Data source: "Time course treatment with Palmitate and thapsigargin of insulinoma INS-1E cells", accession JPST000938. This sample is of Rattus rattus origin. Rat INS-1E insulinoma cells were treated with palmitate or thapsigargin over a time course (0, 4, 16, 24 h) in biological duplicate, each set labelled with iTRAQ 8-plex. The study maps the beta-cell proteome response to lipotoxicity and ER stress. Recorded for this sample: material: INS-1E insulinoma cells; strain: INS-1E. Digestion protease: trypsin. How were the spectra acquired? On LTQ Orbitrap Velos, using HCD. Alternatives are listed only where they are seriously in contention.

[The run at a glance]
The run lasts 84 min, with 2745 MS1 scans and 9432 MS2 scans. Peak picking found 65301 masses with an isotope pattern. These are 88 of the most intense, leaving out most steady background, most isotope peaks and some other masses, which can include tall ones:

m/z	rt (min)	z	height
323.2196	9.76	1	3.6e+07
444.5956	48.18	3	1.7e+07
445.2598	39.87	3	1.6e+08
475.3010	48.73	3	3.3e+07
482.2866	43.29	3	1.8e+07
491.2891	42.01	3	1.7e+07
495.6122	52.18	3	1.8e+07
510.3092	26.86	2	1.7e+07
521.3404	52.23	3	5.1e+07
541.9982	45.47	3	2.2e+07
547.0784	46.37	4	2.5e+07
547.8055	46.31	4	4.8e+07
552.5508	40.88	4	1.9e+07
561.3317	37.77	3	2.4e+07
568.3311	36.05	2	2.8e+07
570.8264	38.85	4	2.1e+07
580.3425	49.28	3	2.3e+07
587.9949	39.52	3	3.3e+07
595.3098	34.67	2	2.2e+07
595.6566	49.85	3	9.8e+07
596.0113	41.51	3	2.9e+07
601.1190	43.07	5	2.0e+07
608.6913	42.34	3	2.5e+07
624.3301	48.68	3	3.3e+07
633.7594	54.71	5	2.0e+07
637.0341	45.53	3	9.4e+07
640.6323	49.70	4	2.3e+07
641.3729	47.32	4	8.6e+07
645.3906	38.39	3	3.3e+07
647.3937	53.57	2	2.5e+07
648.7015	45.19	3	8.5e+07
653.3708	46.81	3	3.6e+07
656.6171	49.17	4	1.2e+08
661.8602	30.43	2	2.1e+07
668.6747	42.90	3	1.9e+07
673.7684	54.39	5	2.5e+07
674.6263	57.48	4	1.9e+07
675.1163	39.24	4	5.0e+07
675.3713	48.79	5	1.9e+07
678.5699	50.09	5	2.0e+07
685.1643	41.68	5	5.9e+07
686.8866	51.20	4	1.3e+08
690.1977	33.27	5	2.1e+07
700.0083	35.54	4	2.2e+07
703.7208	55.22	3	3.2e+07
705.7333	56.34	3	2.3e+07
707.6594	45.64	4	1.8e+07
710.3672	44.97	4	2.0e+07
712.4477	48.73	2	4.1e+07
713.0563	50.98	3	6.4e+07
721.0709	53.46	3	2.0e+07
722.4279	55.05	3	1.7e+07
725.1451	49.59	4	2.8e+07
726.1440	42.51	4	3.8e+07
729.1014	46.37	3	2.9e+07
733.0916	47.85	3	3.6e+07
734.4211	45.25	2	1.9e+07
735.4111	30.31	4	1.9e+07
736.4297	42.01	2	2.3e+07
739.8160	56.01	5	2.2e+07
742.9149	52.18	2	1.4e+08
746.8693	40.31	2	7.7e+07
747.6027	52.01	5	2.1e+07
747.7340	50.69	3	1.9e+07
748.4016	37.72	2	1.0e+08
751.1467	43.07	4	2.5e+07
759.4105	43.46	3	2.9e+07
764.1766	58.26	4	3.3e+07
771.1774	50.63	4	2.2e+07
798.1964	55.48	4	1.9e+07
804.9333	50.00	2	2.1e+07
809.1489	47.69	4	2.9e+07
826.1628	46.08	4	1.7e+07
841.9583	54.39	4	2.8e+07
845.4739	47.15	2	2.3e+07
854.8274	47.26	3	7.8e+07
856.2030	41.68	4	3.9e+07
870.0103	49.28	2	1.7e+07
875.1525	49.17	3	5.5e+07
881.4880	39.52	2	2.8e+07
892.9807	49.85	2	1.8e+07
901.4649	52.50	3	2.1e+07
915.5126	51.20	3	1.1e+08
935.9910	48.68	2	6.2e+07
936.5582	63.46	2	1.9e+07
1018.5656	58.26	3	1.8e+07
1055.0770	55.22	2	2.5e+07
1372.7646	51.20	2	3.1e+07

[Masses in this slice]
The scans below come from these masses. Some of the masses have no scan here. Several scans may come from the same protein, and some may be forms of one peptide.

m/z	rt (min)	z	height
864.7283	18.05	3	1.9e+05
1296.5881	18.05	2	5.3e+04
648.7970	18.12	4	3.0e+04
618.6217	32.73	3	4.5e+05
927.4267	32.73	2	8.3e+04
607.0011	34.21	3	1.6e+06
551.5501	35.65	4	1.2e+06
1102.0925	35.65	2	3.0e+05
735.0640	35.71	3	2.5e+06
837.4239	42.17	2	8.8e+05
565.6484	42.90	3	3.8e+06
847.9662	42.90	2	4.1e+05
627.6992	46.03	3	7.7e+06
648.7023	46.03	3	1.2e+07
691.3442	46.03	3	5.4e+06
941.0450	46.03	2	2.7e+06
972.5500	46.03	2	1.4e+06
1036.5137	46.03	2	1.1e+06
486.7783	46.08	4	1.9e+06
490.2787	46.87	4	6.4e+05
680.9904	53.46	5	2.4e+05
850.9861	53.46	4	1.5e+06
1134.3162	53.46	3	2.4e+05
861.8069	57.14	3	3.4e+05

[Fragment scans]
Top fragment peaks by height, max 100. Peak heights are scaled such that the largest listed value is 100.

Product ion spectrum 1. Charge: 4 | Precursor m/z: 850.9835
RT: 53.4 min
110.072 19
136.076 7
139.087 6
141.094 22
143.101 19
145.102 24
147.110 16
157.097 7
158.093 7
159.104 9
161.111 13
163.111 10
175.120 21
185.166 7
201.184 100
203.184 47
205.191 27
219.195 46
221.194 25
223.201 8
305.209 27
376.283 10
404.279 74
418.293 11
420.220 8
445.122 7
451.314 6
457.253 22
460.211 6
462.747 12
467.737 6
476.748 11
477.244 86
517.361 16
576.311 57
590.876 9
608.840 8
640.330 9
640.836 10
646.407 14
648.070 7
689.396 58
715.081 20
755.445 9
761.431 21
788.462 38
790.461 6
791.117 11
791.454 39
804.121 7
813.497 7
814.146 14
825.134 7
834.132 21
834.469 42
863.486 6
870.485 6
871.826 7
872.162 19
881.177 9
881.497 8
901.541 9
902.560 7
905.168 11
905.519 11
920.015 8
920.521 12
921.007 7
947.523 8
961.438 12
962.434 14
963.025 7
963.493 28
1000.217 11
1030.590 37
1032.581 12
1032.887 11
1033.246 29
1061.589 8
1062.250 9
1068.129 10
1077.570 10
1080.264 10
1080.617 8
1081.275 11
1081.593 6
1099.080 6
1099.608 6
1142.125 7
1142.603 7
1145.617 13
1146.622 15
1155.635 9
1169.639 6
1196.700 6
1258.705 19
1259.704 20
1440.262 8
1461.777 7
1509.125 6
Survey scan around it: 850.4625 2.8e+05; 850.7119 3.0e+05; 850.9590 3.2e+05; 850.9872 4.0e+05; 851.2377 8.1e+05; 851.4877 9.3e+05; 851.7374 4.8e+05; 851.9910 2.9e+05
Explained peaks: 175.120 = y1, 420.220 = y4, 477.244 = y5, 576.311 = y6, 689.396 = y7, 788.462 = y8, 901.541 = y9, 1030.590 = y10, 1145.617 = y11, 1258.705 = y12, 813.497 = y17^3, 404.279 = b1, 517.361 = b2, 646.407 = b3, 761.431 = b4, 963.493 = b6, 715.081 = b11^3, 791.117 = b13^3, 834.132 = b14^3, 871.826 = b15^3, 158.093 = y1-17, 460.211 = y5-17, 376.283 = a1, 305.209 = cleaved tag, 834.469 = b14^3 iso1, 872.162 = b15^3 iso1, 1146.622 = y11 iso1, 1259.704 = y12 iso1
Top hit: [+304.2054]-VLEDSDLK[+304.2054]K[+304.2054]SDIDEIVLVGGSTR, 0.99

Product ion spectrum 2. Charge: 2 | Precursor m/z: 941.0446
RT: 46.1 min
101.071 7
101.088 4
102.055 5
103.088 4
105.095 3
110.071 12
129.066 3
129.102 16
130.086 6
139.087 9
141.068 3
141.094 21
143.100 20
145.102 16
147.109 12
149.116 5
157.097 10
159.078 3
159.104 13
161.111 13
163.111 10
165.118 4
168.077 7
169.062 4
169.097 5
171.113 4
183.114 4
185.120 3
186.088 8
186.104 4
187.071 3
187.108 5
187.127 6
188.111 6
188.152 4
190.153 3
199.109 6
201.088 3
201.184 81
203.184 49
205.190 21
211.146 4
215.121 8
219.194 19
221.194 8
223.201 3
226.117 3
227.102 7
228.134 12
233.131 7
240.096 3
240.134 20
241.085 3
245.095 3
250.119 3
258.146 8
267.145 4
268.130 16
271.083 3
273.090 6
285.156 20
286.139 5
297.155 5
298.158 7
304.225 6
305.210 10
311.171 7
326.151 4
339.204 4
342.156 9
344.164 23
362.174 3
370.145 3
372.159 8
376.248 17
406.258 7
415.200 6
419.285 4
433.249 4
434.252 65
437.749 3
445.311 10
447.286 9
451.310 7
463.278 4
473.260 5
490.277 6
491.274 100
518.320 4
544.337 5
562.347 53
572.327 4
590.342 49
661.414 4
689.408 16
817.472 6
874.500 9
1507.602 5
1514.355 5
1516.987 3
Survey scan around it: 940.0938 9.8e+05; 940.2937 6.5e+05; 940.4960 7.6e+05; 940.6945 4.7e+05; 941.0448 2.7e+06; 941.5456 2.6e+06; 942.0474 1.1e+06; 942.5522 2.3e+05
Explained peaks: 434.252 = b1, 491.274 = b2, 590.342 = b3, 689.408 = b4, 817.472 = b5, 473.260 = b2-18, 572.327 = b3-18, 406.258 = a1, 463.278 = a2, 562.347 = a3, 661.414 = a4, 228.134 = int(GVA), 240.134 = int(VAS-18), 258.146 = int(VAS), 285.156 = int(VQG), 101.071 = immonium Q, 102.055 = immonium E, 305.210 = cleaved tag
Top hit: [+304.2054]-EGVVQGVASVAEK[+304.2054], 0.99

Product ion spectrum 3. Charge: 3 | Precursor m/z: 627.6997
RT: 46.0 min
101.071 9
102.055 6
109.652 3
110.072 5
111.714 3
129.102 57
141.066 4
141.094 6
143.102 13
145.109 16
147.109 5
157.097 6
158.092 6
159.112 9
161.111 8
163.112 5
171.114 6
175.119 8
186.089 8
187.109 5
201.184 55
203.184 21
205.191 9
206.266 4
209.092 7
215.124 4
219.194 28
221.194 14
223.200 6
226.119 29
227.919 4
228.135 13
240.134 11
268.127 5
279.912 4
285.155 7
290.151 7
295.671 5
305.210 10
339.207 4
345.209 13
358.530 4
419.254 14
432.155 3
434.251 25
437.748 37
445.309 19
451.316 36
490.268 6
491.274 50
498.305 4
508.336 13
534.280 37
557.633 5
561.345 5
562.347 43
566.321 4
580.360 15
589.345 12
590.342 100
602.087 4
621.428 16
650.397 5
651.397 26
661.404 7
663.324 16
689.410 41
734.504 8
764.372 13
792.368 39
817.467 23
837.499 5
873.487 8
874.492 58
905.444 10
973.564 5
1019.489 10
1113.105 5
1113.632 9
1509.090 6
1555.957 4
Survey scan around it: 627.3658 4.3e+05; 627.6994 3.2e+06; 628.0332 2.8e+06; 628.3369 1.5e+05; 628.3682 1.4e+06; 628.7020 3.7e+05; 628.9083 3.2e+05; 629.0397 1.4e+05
The same neutral mass as scan 2, at another charge and at about the same time. Recurring here: scan 2's b1, b2, b3, b4 and b5.
Explained peaks: 451.316 = y1, 580.360 = y2, 651.397 = y3, 837.499 = y5, 419.254 = y5^2, 434.251 = b1, 491.274 = b2, 590.342 = b3, 689.410 = b4, 817.467 = b5, 874.492 = b6, 973.564 = b7, 1113.632 = b9-18, 562.347 = a3, 228.135 = int(GVA), 285.155 = int(VQG), 101.071 = immonium Q, 102.055 = immonium E, 305.210 = cleaved tag
Top hit: [+304.2054]-EGVVQGVASVAEK[+304.2054], 0.99

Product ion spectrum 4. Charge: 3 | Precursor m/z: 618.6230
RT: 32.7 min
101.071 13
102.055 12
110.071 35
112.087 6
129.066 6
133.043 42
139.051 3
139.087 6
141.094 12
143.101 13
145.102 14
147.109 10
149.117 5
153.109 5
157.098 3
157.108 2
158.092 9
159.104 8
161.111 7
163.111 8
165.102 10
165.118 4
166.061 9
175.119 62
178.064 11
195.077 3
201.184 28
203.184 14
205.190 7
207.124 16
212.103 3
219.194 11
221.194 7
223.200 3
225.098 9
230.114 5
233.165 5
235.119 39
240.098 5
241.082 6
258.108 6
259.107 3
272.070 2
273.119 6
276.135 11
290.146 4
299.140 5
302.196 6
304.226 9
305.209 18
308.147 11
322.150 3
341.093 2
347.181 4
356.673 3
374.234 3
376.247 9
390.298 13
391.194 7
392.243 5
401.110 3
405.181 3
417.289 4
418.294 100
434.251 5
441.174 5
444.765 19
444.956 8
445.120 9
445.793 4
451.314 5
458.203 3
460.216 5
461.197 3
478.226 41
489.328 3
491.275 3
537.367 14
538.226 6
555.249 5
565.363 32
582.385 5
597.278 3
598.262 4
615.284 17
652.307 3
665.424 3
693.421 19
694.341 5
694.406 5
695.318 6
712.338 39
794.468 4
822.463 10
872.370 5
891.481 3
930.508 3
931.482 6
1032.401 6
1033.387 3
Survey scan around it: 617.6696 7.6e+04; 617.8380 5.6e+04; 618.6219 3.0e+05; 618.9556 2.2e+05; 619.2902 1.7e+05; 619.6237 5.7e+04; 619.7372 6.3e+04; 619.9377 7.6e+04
Explained peaks: 175.119 = y1, 290.146 = y2, 391.194 = y3, 478.226 = y4, 615.284 = y5, 308.147 = y5^2, 712.338 = y6, 356.673 = y6^2, 872.370 = y7, 1032.401 = y8, 418.294 = b1, 565.363 = b2, 693.421 = b3, 822.463 = b4, 157.108 = y1-18, 158.092 = y1-17, 273.119 = y2-17, 460.216 = y4-18, 461.197 = y4-17, 597.278 = y5-18, 598.262 = y5-17, 299.140 = y5-18^2, 695.318 = y6-17, 390.298 = a1, 537.367 = a2, 665.424 = a3, 794.468 = a4, 207.124 = int(PH-28), 225.098 = int(HS), 230.114 = int(QE-28), 235.119 = int(PH), 240.098 = int(QE-18), 258.108 = int(QE), 276.135 = int(FQ), 322.150 = int(PHS), 405.181 = int(FQE), 441.174 = int(HSTD), 538.226 = int(PHSTD), 101.071 = immonium Q, 102.055 = immonium E, 110.071 = immonium H, 112.087 = immonium R-17, 133.043 = immonium C(cam), 305.209 = cleaved tag, 1033.387 = y8 iso1
Top hit: [+304.2054]-LFQEC[+57.0215]C[+57.0215]PHSTDR, 0.99

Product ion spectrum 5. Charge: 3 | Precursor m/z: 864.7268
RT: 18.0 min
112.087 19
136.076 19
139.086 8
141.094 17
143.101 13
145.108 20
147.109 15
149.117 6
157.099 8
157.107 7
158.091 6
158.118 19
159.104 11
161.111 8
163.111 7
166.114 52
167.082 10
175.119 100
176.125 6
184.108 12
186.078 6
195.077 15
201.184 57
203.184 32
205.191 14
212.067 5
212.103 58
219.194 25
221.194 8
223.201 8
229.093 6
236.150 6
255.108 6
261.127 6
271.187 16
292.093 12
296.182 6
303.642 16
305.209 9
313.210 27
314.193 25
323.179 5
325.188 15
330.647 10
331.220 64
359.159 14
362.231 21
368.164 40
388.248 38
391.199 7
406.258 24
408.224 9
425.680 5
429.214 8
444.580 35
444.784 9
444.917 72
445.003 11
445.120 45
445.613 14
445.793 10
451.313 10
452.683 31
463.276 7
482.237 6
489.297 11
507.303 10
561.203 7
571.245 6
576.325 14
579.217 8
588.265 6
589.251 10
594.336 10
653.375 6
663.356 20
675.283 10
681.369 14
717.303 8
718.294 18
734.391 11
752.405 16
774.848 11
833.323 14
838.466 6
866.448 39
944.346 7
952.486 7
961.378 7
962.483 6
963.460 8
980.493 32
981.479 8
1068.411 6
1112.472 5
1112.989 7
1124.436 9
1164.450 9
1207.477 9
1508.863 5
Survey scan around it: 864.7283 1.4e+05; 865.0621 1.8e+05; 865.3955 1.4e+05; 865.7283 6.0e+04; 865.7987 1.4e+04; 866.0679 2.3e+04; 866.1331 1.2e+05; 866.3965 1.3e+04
Explained peaks: 175.119 = y1, 331.220 = y2, 166.114 = y2^2, 303.642 = y4^2, 368.164 = y5^2, 425.680 = y6^2, 571.245 = y8^2, 406.258 = b1, 507.303 = b2, 594.336 = b3, 681.369 = b4, 752.405 = b5, 866.448 = b6, 980.493 = b7, 157.107 = y1-18, 158.091 = y1-17, 313.210 = y2-18, 314.193 = y2-17, 429.214 = y3-17, 588.265 = y4-18, 589.251 = y4-17, 717.303 = y5-18, 718.294 = y5-17, 359.159 = y5-18^2, 833.323 = y6-17, 961.378 = y7-17, 1124.436 = y8-17, 489.297 = b2-18, 576.325 = b3-18, 663.356 = b4-18, 734.391 = b5-18, 962.483 = b7-18, 963.460 = b7-17, 653.375 = a4, 838.466 = a6, 952.486 = a7, 325.188 = int(PNL), 561.203 = int(EC[+57.0215]DR), 112.087 = immonium R-17, 136.076 = immonium Y, 305.209 = cleaved tag, 176.125 = y1 iso1
Top hit: [+304.2054]-TTSSANNPNLM[+15.9949]YQDEC[+57.0215]DRR, 0.99

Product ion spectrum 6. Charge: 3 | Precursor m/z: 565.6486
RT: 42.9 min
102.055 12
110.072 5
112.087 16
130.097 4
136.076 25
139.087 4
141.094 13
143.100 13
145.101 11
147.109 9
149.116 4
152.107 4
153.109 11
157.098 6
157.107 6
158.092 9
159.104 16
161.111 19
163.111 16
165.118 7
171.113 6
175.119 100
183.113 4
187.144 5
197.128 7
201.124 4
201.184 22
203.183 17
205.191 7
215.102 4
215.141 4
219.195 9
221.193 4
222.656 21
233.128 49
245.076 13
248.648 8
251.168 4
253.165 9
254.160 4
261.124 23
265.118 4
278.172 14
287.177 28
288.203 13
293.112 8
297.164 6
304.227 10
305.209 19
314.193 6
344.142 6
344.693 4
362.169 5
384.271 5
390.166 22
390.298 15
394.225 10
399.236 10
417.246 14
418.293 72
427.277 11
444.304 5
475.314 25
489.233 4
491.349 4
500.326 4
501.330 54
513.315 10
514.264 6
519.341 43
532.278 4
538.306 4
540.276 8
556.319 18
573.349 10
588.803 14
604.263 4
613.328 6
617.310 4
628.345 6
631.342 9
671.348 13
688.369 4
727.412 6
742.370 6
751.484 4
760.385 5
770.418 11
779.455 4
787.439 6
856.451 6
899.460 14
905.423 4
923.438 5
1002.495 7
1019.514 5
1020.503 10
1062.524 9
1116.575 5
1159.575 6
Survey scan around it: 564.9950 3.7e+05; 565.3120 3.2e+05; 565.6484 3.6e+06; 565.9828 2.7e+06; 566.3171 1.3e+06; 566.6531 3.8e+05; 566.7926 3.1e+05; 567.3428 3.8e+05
Explained peaks: 175.119 = y1, 444.304 = y3, 222.656 = y3^2, 573.349 = y4, 287.177 = y4^2, 688.369 = y5, 344.693 = y5^2, 787.439 = y6, 394.225 = y6^2, 540.276 = y8^2, 588.803 = y9^2, 418.293 = b1, 519.341 = b2, 779.455 = b4, 157.107 = y1-18, 158.092 = y1-17, 314.193 = y2-17, 427.277 = y3-17, 556.319 = y4-17, 278.172 = y4-18^2, 671.348 = y5-17, 770.418 = y6-17, 899.460 = y7-17, 1062.524 = y8-17, 1159.575 = y9-17, 501.330 = b2-18, 390.298 = a1, 491.349 = a2, 215.102 = int(VD), 233.128 = int(PY-28), 245.076 = int(DE), 261.124 = int(PY), 265.118 = int(YE-28), 293.112 = int(YE), 344.142 = int(EVD), 362.169 = int(TPY), 390.166 = int(PYE), 399.236 = int(ELR), 489.233 = int(PYEV), 514.264 = int(DELR), 604.263 = int(PYEVD), 102.055 = immonium E, 112.087 = immonium R-17, 136.076 = immonium Y, 305.209 = cleaved tag
Top hit: [+304.2054]-LTPYEVDELRR, 0.99

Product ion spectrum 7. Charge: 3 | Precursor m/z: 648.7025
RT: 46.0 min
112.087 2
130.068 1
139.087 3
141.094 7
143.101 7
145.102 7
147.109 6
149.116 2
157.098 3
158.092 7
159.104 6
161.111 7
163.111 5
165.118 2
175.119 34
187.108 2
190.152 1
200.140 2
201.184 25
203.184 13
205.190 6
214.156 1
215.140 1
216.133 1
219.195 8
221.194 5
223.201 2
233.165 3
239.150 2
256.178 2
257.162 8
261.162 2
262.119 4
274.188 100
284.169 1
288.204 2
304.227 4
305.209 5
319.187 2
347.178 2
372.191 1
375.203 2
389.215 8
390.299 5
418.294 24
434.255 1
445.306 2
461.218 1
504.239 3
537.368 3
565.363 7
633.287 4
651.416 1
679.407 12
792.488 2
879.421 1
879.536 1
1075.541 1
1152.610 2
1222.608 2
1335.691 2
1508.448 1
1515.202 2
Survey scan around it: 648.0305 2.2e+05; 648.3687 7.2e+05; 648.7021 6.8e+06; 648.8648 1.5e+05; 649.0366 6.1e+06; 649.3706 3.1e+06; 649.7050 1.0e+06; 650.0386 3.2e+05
Explained peaks: 175.119 = y1, 274.188 = y2, 389.215 = y3, 504.239 = y4, 633.287 = y5, 1152.610 = y7, 418.294 = b1, 565.363 = b2, 679.407 = b3, 792.488 = b4, 879.536 = b5, 158.092 = y1-17, 256.178 = y2-18, 257.162 = y2-17, 372.191 = y3-17, 390.299 = a1, 537.368 = a2, 651.416 = a3, 262.119 = int(FN), 375.203 = int(FNL), 112.087 = immonium R-17, 305.209 = cleaved tag
Top hit: [+304.2054]-LFNLSK[+304.2054]EDDVR, 0.99

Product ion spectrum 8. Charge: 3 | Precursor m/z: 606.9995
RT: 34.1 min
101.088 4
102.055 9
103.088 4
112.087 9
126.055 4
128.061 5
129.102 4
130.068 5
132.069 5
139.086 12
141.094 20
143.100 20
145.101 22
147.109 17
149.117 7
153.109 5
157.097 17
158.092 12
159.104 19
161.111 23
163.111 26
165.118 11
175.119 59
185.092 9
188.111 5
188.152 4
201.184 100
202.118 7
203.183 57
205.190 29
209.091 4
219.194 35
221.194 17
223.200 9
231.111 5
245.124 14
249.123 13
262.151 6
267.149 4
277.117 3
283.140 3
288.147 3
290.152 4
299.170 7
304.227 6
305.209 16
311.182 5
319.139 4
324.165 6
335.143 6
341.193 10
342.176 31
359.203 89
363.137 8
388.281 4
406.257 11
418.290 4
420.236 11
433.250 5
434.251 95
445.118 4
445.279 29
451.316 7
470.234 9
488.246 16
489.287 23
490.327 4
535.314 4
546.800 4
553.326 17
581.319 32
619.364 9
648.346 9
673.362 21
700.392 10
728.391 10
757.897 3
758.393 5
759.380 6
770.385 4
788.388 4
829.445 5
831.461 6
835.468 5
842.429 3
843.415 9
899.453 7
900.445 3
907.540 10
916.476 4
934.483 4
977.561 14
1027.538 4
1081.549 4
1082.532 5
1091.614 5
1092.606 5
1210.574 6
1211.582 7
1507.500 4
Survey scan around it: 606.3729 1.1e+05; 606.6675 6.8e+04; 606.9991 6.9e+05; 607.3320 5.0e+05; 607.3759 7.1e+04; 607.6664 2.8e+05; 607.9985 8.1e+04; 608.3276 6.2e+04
Explained peaks: 175.119 = y1, 262.151 = y2, 359.203 = y3, 488.246 = y4, 977.561 = y6, 489.287 = y6^2, 1091.614 = y7, 434.251 = b1, 581.319 = b2, 728.391 = b3, 842.429 = b4, 899.453 = b5, 158.092 = y1-17, 245.124 = y2-17, 341.193 = y3-18, 342.176 = y3-17, 470.234 = y4-18, 406.257 = a1, 553.326 = a2, 700.392 = a3, 319.139 = int(FNG), 619.364 = int(GK[+304.2054]E), 102.055 = immonium E, 112.087 = immonium R-17, 305.209 = cleaved tag, 900.445 = b5 iso1, 1092.606 = y7 iso1
Top hit: [+304.2054]-EFFNGK[+304.2054]EPSR, 0.99

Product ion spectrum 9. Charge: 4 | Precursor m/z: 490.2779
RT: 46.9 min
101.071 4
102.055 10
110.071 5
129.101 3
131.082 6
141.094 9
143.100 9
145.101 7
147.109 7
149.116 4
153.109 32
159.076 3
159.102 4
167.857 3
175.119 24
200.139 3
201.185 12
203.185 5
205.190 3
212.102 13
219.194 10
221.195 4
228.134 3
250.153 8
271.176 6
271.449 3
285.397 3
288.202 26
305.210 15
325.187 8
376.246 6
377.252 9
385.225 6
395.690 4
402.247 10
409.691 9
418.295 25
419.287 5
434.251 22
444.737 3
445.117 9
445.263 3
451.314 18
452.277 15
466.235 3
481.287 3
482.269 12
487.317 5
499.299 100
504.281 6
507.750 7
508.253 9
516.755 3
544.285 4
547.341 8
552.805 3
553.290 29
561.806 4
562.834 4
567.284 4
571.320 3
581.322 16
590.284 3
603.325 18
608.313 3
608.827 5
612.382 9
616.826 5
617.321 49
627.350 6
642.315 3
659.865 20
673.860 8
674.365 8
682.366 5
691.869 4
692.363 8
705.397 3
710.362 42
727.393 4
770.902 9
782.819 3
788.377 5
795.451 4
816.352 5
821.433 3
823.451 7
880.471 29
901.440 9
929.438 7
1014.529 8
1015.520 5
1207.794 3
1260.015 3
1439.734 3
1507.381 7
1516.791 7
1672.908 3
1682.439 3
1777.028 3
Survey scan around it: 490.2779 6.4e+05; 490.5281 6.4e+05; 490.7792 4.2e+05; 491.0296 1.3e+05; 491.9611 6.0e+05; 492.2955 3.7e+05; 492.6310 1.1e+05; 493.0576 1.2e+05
Explained peaks: 175.119 = y1, 288.202 = y2, 402.247 = y3, 499.299 = y4, 250.153 = y4^2, 612.382 = y5, 562.834 = y9^2, 627.350 = y10^2, 691.869 = y11^2, 727.393 = y12^2, 770.902 = y13^2, 418.295 = b1, 705.397 = b4, 553.290 = b7^2, 617.321 = b8^2, 673.860 = b9^2, 271.176 = y2-17, 385.225 = y3-17, 481.287 = y4-18, 482.269 = y4-17, 487.317 = b2-18, 544.285 = b7-18^2, 608.313 = b8-18^2, 325.187 = int(LPN), 101.071 = immonium Q, 102.055 = immonium E, 305.210 = cleaved tag, 674.365 = b9^2 iso1
Top hit: [+304.2054]-LSAEERDQLLPNLR, 0.99

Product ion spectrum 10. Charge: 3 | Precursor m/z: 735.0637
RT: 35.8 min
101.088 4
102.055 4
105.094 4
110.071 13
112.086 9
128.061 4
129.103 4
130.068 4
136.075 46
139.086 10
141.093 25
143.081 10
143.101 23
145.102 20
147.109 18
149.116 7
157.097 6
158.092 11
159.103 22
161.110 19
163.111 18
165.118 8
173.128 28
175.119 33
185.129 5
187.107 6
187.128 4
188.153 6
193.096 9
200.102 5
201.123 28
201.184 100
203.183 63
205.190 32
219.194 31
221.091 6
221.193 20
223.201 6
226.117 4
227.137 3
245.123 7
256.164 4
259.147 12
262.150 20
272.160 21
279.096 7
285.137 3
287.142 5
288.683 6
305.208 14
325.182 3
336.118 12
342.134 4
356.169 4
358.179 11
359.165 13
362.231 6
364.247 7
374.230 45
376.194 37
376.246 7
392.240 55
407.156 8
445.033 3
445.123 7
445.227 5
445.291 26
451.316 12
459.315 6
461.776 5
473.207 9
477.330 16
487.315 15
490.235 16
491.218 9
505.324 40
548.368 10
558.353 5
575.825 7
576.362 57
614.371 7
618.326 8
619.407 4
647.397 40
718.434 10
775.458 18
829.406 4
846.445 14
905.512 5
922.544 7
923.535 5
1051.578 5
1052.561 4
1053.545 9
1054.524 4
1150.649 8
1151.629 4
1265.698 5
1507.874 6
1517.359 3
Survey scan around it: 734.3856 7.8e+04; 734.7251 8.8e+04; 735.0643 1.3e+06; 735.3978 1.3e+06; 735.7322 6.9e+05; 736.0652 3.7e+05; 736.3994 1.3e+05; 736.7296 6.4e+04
Explained peaks: 175.119 = y1, 262.150 = y2, 376.194 = y3, 490.235 = y4, 922.544 = y5, 461.776 = y5^2, 1051.578 = y6, 1150.649 = y7, 575.825 = y7^2, 392.240 = b1, 505.324 = b2, 576.362 = b3, 647.397 = b4, 718.434 = b5, 775.458 = b6, 1053.545 = b8, 158.092 = y1-17, 245.123 = y2-17, 358.179 = y3-18, 359.165 = y3-17, 473.207 = y4-17, 905.512 = y5-17, 487.315 = b2-18, 558.353 = b3-18, 364.247 = a1, 477.330 = a2, 548.368 = a3, 619.407 = a4, 200.102 = int(AAG), 256.164 = int(LAA), 336.118 = int(GYD), 407.156 = int(AGYD), 102.055 = immonium E, 112.086 = immonium R-17, 136.075 = immonium Y, 305.208 = cleaved tag, 923.535 = y5 iso1
Top hit: [+304.2054]-SLAAAGYDVEK[+304.2054]NNSR, 0.99

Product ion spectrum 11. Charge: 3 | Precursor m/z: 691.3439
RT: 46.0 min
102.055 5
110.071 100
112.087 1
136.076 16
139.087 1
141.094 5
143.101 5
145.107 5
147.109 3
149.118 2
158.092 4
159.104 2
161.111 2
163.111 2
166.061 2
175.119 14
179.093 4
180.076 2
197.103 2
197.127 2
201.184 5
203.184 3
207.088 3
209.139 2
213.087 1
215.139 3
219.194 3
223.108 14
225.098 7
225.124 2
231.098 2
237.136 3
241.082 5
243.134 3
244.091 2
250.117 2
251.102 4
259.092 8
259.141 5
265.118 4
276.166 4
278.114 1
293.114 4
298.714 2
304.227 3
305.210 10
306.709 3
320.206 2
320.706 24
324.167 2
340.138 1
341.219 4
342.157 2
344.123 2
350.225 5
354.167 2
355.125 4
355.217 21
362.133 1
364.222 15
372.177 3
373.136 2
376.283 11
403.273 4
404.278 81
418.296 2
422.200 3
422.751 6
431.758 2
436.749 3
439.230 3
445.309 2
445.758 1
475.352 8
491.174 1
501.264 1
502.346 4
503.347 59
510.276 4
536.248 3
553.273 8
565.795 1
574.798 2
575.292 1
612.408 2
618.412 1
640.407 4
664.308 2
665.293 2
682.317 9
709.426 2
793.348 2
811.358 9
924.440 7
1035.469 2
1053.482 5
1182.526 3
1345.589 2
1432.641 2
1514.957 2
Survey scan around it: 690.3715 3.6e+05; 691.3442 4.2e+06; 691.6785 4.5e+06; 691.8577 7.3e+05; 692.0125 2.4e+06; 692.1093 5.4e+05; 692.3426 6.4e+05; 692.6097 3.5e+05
Explained peaks: 175.119 = y1, 276.166 = y2, 439.230 = y3, 553.273 = y4, 682.317 = y5, 811.358 = y6, 924.440 = y7, 1053.482 = y8, 1182.526 = y9, 1345.589 = y10, 404.278 = b1, 503.347 = b2, 640.407 = b3, 320.706 = b3^2, 364.222 = b4^2, 445.758 = b5^2, 510.276 = b6^2, 574.798 = b7^2, 158.092 = y1-17, 259.141 = y2-17, 422.200 = y3-17, 536.248 = y4-17, 664.308 = y5-18, 665.293 = y5-17, 793.348 = y6-18, 1035.469 = y8-18, 709.426 = b4-18, 355.217 = b4-18^2, 436.749 = b5-18^2, 501.264 = b6-18^2, 565.795 = b7-18^2, 376.283 = a1, 475.352 = a2, 612.408 = a3, 197.103 = int(HS-28), 207.088 = int(HS-18), 209.139 = int(VH-28), 215.139 = int(EL-28), 223.108 = int(SY-28), 225.098 = int(HS), 225.124 = int(EL-18), 231.098 = int(EE-28), 237.136 = int(VH), 241.082 = int(EE-18), 243.134 = int(EL), 244.091 = int(EN), 250.117 = int(NY-28), 251.102 = int(SY), 259.092 = int(EE), 265.118 = int(YT), 278.114 = int(NY), 293.114 = int(YE), 324.167 = int(VHS), 354.167 = int(EEL-18), 355.125 = int(EEN-18), 372.177 = int(EEL), 373.136 = int(EEN), 102.055 = immonium E, 110.071 = immonium H, 112.087 = immonium R-17, 136.076 = immonium Y, 305.210 = cleaved tag, 575.292 = b7^2 iso1
Top hit: [+304.2054]-VVHSYEELEENYTR, 0.99

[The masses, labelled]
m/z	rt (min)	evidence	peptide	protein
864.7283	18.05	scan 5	[+304.2054]-TTSSANNPNLM[+15.9949]YQDEC[+57.0215]DRR	Ddx17
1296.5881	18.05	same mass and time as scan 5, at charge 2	[+304.2054]-TTSSANNPNLM[+15.9949]YQDEC[+57.0215]DRR	Ddx17
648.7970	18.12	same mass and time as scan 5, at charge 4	[+304.2054]-TTSSANNPNLM[+15.9949]YQDEC[+57.0215]DRR	Ddx17
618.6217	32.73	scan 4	[+304.2054]-LFQEC[+57.0215]C[+57.0215]PHSTDR	Hnrnpk
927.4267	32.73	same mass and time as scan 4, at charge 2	[+304.2054]-LFQEC[+57.0215]C[+57.0215]PHSTDR	Hnrnpk
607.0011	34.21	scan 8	[+304.2054]-EFFNGK[+304.2054]EPSR	Hspa5
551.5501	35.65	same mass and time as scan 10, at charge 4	[+304.2054]-SLAAAGYDVEK[+304.2054]NNSR	H1-1
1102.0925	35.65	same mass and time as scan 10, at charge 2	[+304.2054]-SLAAAGYDVEK[+304.2054]NNSR	H1-1
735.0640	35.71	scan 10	[+304.2054]-SLAAAGYDVEK[+304.2054]NNSR	H1-1
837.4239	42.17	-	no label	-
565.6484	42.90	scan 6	[+304.2054]-LTPYEVDELRR	Ddx17
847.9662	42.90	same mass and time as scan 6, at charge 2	[+304.2054]-LTPYEVDELRR	Ddx17
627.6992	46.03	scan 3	[+304.2054]-EGVVQGVASVAEK[+304.2054]	Sncb
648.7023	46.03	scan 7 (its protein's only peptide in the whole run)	[+304.2054]-LFNLSK[+304.2054]EDDVR	Rps6 (rests on one peptide)
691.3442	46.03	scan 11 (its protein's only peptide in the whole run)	[+304.2054]-VVHSYEELEENYTR	Pc (rests on one peptide)
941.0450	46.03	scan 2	[+304.2054]-EGVVQGVASVAEK[+304.2054]	Sncb
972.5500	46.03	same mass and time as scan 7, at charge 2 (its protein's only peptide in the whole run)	[+304.2054]-LFNLSK[+304.2054]EDDVR	Rps6 (rests on one peptide)
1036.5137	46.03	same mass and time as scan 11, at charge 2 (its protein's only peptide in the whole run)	[+304.2054]-VVHSYEELEENYTR	Pc (rests on one peptide)
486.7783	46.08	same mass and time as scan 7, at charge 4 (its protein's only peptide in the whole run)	[+304.2054]-LFNLSK[+304.2054]EDDVR	Rps6 (rests on one peptide)
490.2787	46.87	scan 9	[+304.2054]-LSAEERDQLLPNLR	Pcbd1
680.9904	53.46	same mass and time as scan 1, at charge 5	[+304.2054]-VLEDSDLK[+304.2054]K[+304.2054]SDIDEIVLVGGSTR	Hspa5
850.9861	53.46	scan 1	[+304.2054]-VLEDSDLK[+304.2054]K[+304.2054]SDIDEIVLVGGSTR	Hspa5
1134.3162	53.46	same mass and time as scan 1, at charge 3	[+304.2054]-VLEDSDLK[+304.2054]K[+304.2054]SDIDEIVLVGGSTR	Hspa5
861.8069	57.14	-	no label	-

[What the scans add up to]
- Scans 1 and 8: 2 peptides of Endoplasmic reticulum chaperone BiP (Hspa5, P06761, Rattus norvegicus). These scans cover residues 345-367 and 377-386 of its 654 residues.
- Scans 5 and 6: 2 peptides of RNA helicase (Ddx17, A6HSS3, Rattus norvegicus). These scans cover residues 65-75 and 492-510 of its 652 residues.